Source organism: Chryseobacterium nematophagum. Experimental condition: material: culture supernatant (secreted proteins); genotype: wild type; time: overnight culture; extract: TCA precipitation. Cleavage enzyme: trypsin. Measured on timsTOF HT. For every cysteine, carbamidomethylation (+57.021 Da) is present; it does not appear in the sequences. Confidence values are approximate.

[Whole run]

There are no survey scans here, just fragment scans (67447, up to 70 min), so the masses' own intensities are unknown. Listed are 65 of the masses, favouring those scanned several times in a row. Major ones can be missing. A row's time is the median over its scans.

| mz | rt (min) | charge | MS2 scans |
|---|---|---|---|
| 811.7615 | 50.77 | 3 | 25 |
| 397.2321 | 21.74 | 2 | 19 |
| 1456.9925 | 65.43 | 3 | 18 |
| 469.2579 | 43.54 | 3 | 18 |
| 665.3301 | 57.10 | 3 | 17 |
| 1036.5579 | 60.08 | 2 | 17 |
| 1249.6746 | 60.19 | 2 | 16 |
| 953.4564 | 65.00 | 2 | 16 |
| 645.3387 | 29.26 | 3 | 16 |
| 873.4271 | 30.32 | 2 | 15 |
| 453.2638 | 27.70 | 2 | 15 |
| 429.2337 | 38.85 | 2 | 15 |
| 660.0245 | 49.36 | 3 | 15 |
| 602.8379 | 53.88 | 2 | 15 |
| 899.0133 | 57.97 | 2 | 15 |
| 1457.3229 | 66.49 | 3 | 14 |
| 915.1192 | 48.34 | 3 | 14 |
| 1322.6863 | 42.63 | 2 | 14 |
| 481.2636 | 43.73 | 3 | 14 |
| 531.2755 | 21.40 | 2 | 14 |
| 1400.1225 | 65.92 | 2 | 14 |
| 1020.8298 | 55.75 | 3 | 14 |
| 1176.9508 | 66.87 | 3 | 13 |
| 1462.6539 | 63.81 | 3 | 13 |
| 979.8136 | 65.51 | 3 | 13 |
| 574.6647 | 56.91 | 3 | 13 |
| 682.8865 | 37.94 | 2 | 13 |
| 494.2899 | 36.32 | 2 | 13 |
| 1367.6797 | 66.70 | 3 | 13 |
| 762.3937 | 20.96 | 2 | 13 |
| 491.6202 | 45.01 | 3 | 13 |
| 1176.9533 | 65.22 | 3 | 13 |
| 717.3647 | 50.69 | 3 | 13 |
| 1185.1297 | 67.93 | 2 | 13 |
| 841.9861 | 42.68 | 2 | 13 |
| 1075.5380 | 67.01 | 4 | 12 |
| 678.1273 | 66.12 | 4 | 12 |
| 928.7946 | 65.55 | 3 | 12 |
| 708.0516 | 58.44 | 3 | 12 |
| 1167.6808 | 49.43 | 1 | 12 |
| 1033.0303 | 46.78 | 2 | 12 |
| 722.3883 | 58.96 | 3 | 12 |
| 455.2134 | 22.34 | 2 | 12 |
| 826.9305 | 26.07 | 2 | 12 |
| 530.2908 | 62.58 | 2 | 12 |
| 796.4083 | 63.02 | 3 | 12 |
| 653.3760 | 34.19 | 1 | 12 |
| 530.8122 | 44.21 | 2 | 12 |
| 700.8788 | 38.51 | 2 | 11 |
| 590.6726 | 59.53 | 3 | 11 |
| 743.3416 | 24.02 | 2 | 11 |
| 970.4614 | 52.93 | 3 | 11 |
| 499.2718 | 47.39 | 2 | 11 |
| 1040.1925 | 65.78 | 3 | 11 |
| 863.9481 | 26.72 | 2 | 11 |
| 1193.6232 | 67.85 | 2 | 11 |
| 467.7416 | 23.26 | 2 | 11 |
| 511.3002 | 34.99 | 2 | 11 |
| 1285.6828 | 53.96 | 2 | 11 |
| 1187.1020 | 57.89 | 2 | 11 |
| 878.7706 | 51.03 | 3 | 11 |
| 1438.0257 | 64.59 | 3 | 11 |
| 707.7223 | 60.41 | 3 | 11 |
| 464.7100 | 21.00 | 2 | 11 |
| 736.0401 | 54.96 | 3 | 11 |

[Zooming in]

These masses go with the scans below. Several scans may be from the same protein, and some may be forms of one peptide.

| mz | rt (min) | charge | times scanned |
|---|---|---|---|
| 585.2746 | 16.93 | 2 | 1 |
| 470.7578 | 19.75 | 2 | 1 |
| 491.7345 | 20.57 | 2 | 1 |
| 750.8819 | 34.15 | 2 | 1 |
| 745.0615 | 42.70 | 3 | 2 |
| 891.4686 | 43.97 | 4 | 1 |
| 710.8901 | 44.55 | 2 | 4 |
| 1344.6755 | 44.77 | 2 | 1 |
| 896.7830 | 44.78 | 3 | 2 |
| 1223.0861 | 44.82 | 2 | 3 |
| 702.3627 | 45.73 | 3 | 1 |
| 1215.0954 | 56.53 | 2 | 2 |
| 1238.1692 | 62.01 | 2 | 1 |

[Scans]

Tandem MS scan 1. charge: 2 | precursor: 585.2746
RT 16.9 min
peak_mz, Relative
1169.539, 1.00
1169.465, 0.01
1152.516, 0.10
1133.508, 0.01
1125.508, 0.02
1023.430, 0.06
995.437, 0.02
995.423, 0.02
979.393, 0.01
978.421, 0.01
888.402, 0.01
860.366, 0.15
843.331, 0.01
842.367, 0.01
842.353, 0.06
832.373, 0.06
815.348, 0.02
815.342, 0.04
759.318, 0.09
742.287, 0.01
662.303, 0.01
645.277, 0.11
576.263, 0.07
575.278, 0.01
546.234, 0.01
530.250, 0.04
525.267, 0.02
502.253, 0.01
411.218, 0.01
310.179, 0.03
What each peak is: 1169.539 is precursor | 860.366 is b7 | 645.277 is b5 | 759.318 is b6 | 576.263 is precursor-H2O++ | 832.373 is a7 | 842.353 is b7-H2O | 1023.430 is b8 | 530.250 is b4 | 310.179 is y2 | 525.267 is y4 | 995.437 is a8 | 995.423 is y8-H2O | 411.218 is y3 | 742.287 is b6-NH3 | 502.253 is a4
Top hit: RNCVDNTYK [confident]
From: Thiol-activated cytolysin (D1631_06400, A0A3M7L8Z7)

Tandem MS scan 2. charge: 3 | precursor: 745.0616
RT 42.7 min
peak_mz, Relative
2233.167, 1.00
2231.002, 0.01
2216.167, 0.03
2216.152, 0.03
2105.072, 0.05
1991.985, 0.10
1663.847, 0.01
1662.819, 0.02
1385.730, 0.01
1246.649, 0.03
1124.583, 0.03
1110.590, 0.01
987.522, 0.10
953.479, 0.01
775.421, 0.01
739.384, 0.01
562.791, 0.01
What each peak is: 2233.167 is precursor | 1991.985 is y18 | 987.522 is y10 | 2105.072 is y19 | 1124.583 is y11 | 1246.649 is b10 | 1662.819 is y15 | 739.384 is precursor-NH3+++ | 562.791 is y11++
Top hit: KISELYDFIHPNASATATVR [fairly confident]
From: Peroxiredoxin (D1632_16730, A0A3M7L7N2)

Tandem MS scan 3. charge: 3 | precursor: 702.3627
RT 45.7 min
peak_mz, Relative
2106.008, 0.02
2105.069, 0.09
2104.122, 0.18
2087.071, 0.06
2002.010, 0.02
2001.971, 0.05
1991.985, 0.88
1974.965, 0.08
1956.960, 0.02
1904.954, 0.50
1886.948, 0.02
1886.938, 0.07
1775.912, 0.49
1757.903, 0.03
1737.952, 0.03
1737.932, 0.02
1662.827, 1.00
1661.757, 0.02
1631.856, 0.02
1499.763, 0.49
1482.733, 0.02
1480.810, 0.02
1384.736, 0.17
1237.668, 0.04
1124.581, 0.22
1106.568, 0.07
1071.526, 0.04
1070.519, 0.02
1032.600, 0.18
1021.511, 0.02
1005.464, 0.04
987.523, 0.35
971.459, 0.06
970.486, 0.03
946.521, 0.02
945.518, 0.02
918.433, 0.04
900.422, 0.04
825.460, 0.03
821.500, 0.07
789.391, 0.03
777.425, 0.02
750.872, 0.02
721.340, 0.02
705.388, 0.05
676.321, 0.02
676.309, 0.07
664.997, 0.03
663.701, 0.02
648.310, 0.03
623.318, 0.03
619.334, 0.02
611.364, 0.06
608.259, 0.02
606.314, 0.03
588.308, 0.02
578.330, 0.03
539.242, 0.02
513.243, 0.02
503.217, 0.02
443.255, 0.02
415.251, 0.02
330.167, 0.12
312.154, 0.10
Against scan 2, the neutral mass is about 128.10 Da lighter. Recurring here: that scan's y10, y11, y15 and y18.
What each peak is: 1662.827 is y15 | 1991.985 is y18 | 1904.954 is y17 | 1775.912 is y16 | 1499.763 is y14 | 987.523 is y10 | 1124.581 is y11 | 1384.736 is y13 | 330.167 is b3 | 312.154 is b3-H2O | 2105.069 is precursor | 1974.965 is y18-NH3 | 1886.938 is y17-H2O | 1106.568 is y11-H2O | 705.388 is y7 | 1237.668 is y12 | 606.314 is b5 | 1757.903 is y16-H2O | 619.334 is y12++ | 443.255 is b4 | 721.340 is b6 | 1482.733 is y14-NH3 | 588.308 is b5-H2O | 513.243 is int(DFIH)
Top hit: ISELYDFIHPNASATATVR [confident]
From: Peroxiredoxin (D1632_16730, A0A3M7L7N2)
Probably co-isolated: DLHSGLYGGAVPNPIHVLSR [z=3] - 611.364 is y5 | 623.318 is b6 | 821.500 is y7 | 900.422 is b9 | 971.459 is b10 | 1032.600 is y9

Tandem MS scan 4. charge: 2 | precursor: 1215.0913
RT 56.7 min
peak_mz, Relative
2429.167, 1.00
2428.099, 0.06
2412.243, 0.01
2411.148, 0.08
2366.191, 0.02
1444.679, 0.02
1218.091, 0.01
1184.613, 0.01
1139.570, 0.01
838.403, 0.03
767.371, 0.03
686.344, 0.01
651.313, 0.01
What each peak is: 2429.167 is precursor | 838.403 is y8 | 767.371 is y7 | 1444.679 is y14 | 686.344 is b8 | 1139.570 is y11
Top hit: QLGGSATAGLESSMSTLAGSFDSVR [tentative]; alternatively QLGGSATAGLEASM[Oxidation]STLAGSFDSVR [doubtful]
From: Thiol-activated cytolysin (D1631_06400, A0A3M7L8Z7), if the peptide is right

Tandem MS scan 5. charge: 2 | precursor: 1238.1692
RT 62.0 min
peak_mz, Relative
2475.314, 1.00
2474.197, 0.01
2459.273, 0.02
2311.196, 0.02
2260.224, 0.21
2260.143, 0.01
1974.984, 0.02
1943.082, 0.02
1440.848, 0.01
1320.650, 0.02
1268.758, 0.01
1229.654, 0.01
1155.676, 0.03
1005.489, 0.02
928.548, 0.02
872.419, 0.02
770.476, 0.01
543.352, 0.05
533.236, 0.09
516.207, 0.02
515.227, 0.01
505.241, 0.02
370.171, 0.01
What each peak is: 2475.314 is precursor | 2260.224 is y21 | 533.236 is b5 | 543.352 is y5 | 1155.676 is y11 | 1943.082 is y18 | 505.241 is a5 | 516.207 is b5-NH3 | 1320.650 is b12 | 928.548 is y9 | 2311.196 is b22-H2O | 872.419 is b8 | 370.171 is b4 | 1268.758 is y12 | 1229.654 is precursor-NH3++ | 770.476 is y7 | 515.227 is b5-H2O | 1440.848 is y14
Top hit: TNPGYPIEYTAINIASNLPVTVK [fairly confident]
From: Thiol-activated cytolysin (D1631_06400, A0A3M7L8Z7)

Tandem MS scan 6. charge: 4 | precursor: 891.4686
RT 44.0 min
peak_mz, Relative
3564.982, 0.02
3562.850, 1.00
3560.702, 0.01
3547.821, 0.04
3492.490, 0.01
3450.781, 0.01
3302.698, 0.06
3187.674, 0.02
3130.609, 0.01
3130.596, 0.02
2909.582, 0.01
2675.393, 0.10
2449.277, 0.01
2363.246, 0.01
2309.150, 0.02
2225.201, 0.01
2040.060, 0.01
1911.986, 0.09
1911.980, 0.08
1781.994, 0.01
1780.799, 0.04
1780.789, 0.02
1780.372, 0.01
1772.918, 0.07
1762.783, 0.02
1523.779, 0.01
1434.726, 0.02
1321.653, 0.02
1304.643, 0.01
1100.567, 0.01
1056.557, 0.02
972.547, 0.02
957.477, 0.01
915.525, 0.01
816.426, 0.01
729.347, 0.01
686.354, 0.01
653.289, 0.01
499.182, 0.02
What each peak is: 3562.850 is precursor | 1911.980 is y20 | 3302.698 is y32 | 1434.726 is b12-H2O | 972.547 is y11 | 1321.653 is b11-H2O | 3187.674 is y31 | 686.354 is y15++ | 2040.060 is y21 | 3130.609 is b30 | 1523.779 is b13 | 653.289 is b5 | 915.525 is y10
Top hit: LFDNYKDIQTTIAKPAEDKDGINGGGAAILNATK [fairly confident]
From: Thiol-activated cytolysin (D1631_06400, A0A3M7L8Z7)

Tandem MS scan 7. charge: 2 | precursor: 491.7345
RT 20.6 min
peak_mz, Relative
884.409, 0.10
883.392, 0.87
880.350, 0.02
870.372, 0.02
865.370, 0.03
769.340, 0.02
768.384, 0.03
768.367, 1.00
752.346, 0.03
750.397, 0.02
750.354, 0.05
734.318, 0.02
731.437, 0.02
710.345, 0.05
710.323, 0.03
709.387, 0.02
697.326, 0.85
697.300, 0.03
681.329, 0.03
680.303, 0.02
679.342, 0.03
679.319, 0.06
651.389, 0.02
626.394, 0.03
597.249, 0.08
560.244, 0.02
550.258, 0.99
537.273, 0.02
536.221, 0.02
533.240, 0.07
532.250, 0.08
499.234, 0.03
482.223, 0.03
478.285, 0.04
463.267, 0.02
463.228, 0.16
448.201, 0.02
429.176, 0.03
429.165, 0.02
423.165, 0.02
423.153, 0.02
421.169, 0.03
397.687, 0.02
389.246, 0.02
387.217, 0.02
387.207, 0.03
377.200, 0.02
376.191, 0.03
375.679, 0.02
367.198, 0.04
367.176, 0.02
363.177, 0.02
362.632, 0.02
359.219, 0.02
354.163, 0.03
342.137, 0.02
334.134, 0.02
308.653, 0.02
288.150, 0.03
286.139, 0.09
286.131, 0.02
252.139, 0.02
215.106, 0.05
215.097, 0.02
What each peak is: 768.367 is y7 | 550.258 is y5 | 883.392 is y8 | 697.326 is y6 | 463.228 is y4 | 286.139 is b3 | 532.250 is y5-H2O | 533.240 is y5-NH3 | 679.319 is y6-H2O | 215.106 is b2 | 750.354 is y7-H2O | 865.370 is y8-H2O | 376.191 is y3 | 680.303 is y6-NH3 | 375.679 is y7-H2O++
Top hit: VDAFSSNSR [confident]
From: Thiol-activated cytolysin (D1631_06400, A0A3M7L8Z7)

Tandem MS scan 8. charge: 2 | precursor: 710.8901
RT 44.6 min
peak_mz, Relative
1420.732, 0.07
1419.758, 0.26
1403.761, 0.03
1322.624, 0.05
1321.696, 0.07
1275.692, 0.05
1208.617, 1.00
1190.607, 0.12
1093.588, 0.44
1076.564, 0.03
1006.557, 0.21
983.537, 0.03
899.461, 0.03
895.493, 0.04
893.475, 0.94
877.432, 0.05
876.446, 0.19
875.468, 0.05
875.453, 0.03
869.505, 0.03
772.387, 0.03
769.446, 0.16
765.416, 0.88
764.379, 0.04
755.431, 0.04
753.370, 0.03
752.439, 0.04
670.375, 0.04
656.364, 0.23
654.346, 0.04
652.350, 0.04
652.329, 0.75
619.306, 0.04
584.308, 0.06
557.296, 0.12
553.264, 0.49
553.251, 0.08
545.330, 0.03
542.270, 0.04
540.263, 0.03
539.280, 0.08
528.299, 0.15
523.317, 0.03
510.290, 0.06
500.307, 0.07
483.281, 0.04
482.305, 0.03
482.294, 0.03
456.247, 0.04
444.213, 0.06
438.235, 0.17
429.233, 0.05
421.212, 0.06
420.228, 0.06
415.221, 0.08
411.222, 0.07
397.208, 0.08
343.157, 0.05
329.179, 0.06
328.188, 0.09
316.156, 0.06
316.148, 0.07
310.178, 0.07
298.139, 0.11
What each peak is: 1208.617 is y10 | 893.475 is y7 | 765.416 is y6 | 652.329 is y5 | 553.264 is y4 | 1093.588 is y9 | 656.364 is b6 | 1006.557 is y8 | 876.446 is y7-NH3 | 438.235 is y3 | 769.446 is b7 | 528.299 is b5 | 1190.607 is y10-H2O | 298.139 is int(LDS-H2O) | 328.188 is b3 | 397.208 is b4-H2O | 415.221 is b4 | 316.148 is int(LDS) | 1321.696 is y11 | 500.307 is a5 | 310.178 is y2 | 510.290 is b5-H2O | 444.213 is int(DSLQ) | 421.212 is y3-NH3 | 429.233 is int(LDSL) | 875.468 is y7-H2O | 652.350 is y11-H2O++ | 456.247 is int(QLVD) | 1076.564 is y9-NH3 | 983.537 is b9
Top hit: VLDSLQLVDQYK [confident]
From: Peroxiredoxin (D1632_16730, A0A3M7L7N2)

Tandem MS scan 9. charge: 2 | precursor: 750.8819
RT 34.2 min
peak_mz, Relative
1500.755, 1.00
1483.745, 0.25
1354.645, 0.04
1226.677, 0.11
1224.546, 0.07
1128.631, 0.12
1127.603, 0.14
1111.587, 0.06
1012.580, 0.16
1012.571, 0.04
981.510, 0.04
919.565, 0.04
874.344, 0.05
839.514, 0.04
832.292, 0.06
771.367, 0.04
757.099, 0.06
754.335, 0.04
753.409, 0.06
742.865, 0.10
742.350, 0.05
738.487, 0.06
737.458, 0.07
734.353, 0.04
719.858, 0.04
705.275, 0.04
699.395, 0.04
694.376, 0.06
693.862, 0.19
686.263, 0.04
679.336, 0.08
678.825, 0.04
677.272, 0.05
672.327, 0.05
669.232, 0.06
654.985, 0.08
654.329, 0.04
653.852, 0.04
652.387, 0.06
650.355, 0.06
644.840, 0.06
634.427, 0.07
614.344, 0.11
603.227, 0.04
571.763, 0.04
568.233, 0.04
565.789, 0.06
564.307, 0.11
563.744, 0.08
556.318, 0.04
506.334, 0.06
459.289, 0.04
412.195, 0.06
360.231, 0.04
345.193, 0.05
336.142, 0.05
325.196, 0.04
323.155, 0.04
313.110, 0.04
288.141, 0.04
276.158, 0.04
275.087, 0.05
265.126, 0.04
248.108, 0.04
What each peak is: 1500.755 is precursor | 693.862 is y11++ | 1012.580 is y8 | 1127.603 is y9 | 1226.677 is y10 | 564.307 is y9++ | 634.427 is y5 | 1224.546 is b10-NH3 | 506.334 is y4 | 1354.645 is b11 | 360.231 is int(FVL) | 686.263 is b6-H2O
Top hit: NCVDNTYKFVLK [confident]
From: Thiol-activated cytolysin (D1631_06400, A0A3M7L8Z7)

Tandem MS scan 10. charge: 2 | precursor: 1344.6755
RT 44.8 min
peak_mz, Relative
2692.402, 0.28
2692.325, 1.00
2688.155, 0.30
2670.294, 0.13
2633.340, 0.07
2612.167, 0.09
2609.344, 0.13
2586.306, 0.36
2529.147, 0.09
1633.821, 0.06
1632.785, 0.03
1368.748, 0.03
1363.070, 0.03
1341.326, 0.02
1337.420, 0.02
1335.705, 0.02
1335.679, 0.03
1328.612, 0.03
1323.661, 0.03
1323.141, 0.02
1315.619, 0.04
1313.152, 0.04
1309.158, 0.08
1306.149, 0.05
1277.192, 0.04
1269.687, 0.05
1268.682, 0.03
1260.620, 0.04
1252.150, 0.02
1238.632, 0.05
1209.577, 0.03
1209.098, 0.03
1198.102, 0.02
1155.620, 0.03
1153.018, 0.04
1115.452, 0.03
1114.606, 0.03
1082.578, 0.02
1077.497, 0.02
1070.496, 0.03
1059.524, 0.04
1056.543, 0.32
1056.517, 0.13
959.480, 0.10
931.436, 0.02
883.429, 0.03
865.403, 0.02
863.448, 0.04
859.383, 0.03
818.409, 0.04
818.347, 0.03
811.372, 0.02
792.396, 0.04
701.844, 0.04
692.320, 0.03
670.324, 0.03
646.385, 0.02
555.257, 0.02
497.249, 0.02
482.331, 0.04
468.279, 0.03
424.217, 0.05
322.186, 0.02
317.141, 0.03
What each peak is: 1056.543 is y10 | 959.480 is y9 | 1269.687 is y12 iso1 | 1268.682 is y12 | 692.320 is y6 | 468.279 is b5 | 1155.620 is y11 | 1209.098 is y22++ | 1632.785 is b15 | 1335.679 is precursor-H2O++ | 883.429 is y17-H2O++ | 1077.497 is b10
Top hit: VATPVNWHDGEDVIVPPAVSTEEAR [fairly confident]
From: Peroxiredoxin (D1632_16730, A0A3M7L7N2)

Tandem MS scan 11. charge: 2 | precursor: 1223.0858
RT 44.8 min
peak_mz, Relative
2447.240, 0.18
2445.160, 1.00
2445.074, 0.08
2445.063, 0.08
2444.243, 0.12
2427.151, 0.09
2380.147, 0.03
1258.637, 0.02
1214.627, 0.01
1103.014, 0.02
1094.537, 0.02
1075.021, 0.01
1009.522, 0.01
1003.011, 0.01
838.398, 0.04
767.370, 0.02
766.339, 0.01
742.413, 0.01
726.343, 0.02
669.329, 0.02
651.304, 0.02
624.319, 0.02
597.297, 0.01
What each peak is: 2445.160 is precursor | 838.398 is y8 | 669.329 is b8-NH3 | 767.370 is y7 | 726.343 is b9-NH3 | 597.297 is b7-H2O
Top hit: QLGGSATAGLESSM[Oxidation]STLAGSFDSVR [tentative]
From: Thiol-activated cytolysin (D1631_06400, A0A3M7L8Z7), if the peptide is right

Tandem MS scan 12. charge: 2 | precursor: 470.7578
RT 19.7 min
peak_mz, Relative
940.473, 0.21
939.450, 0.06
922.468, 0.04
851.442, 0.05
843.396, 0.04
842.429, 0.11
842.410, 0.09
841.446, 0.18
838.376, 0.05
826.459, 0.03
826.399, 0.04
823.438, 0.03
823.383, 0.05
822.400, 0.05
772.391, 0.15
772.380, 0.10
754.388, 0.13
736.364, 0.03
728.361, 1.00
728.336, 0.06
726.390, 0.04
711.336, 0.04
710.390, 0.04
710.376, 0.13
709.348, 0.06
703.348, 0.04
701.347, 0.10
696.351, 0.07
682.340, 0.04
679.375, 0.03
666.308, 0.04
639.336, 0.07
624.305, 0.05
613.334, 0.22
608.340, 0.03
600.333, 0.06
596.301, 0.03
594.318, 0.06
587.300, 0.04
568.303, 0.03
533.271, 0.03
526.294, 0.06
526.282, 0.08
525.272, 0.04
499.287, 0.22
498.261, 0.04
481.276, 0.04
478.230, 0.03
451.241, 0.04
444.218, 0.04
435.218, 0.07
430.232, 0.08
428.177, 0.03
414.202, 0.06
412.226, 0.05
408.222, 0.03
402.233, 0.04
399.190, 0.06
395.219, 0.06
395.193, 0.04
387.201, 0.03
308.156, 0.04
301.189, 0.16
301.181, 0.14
What each peak is: 728.361 is y7 | 613.334 is y6 | 499.287 is y5 | 841.446 is y8 | 301.189 is y3 | 412.226 is y8-H2O++ | 711.336 is y7-NH3 | 481.276 is y5-H2O | 402.233 is y4 | 823.438 is y8-H2O | 428.177 is int(DNPT) | 596.301 is y6-NH3
Top hit: VIDNPTPGK [confident]
From: Thiol-activated cytolysin (D1631_06400, A0A3M7L8Z7)

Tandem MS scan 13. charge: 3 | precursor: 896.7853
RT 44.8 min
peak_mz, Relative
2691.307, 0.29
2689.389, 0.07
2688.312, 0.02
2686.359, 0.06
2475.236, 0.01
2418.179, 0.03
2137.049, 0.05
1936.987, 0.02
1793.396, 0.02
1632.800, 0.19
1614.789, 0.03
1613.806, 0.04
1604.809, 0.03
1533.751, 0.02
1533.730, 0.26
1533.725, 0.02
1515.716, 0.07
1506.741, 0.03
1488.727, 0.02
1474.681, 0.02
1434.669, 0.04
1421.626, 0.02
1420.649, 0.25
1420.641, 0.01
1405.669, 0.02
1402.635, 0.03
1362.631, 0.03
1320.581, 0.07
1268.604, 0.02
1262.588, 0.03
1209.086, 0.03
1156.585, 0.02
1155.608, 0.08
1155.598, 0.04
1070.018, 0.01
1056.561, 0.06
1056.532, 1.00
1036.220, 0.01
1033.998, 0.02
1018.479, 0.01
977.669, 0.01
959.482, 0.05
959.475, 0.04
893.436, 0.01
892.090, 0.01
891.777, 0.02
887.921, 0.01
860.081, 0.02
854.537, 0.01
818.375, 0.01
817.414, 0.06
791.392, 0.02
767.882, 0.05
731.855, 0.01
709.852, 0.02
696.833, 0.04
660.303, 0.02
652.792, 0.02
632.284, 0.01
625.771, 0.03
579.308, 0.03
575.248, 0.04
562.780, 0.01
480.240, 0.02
Same neutral mass as scan 10, in a different charge state and at about the same time. Recurring here: that scan's b15, y9, y10, y11 and y22++.
What each peak is: 1056.532 is y10 | 1533.730 is b14 | 1420.649 is b13 | 1632.800 is b15 | 1515.716 is b14-H2O | 959.482 is y9 | 1155.598 is y11 | 1614.789 is b15-H2O | 1604.809 is a15 | 1209.086 is y22++ | 1402.635 is b13-H2O | 2688.312 is precursor | 480.240 is y9++ | 791.392 is y7
Top hit: VATPVNWHDGEDVIVPPAVSTEEAR [fairly confident]
From: Peroxiredoxin (D1632_16730, A0A3M7L7N2)

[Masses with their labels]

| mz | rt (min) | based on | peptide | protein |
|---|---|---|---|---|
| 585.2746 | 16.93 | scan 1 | RNCVDNTYK | Thiol-activated cytolysin (A0A3M7L8Z7) |
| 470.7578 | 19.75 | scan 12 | VIDNPTPGK | Thiol-activated cytolysin (A0A3M7L8Z7) |
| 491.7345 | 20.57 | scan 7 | VDAFSSNSR | Thiol-activated cytolysin (A0A3M7L8Z7) |
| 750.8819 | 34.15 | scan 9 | NCVDNTYKFVLK | Thiol-activated cytolysin (A0A3M7L8Z7) |
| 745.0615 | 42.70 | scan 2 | KISELYDFIHPNASATATVR | Peroxiredoxin (A0A3M7L7N2) |
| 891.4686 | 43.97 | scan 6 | LFDNYKDIQTTIAKPAEDKDGINGGGAAILNATK | Thiol-activated cytolysin (A0A3M7L8Z7) |
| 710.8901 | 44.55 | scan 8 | VLDSLQLVDQYK | Peroxiredoxin (A0A3M7L7N2) |
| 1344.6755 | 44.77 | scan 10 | VATPVNWHDGEDVIVPPAVSTEEAR | Peroxiredoxin (A0A3M7L7N2) |
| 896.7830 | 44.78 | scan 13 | VATPVNWHDGEDVIVPPAVSTEEAR | Peroxiredoxin (A0A3M7L7N2) |
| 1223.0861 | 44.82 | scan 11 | QLGGSATAGLESSM[Oxidation]STLAGSFDSVR (uncertain) | Thiol-activated cytolysin (A0A3M7L8Z7), if the peptide is right |
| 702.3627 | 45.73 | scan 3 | ISELYDFIHPNASATATVR | Peroxiredoxin (A0A3M7L7N2) |
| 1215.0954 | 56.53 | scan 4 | QLGGSATAGLESSMSTLAGSFDSVR (only a guess) | Thiol-activated cytolysin (A0A3M7L8Z7), if the peptide is right |
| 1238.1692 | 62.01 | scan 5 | TNPGYPIEYTAINIASNLPVTVK | Thiol-activated cytolysin (A0A3M7L8Z7) |

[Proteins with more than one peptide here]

- Scans 1, 5, 6, 7, 9 and 12: 6 peptides of Thiol-activated cytolysin (D1631_06400, A0A3M7L8Z7). These scans cover residues 124-132, 138-146, 355-377, 385-397 and 490-523 of its 537 residues. Scans 4 and 11 may belong here too.
- Scans 2, 3, 8, 10 and 13: 4 peptides of Peroxiredoxin (D1632_16730, A0A3M7L7N2). These scans cover residues 103-122 and 153-189 of its 211 residues.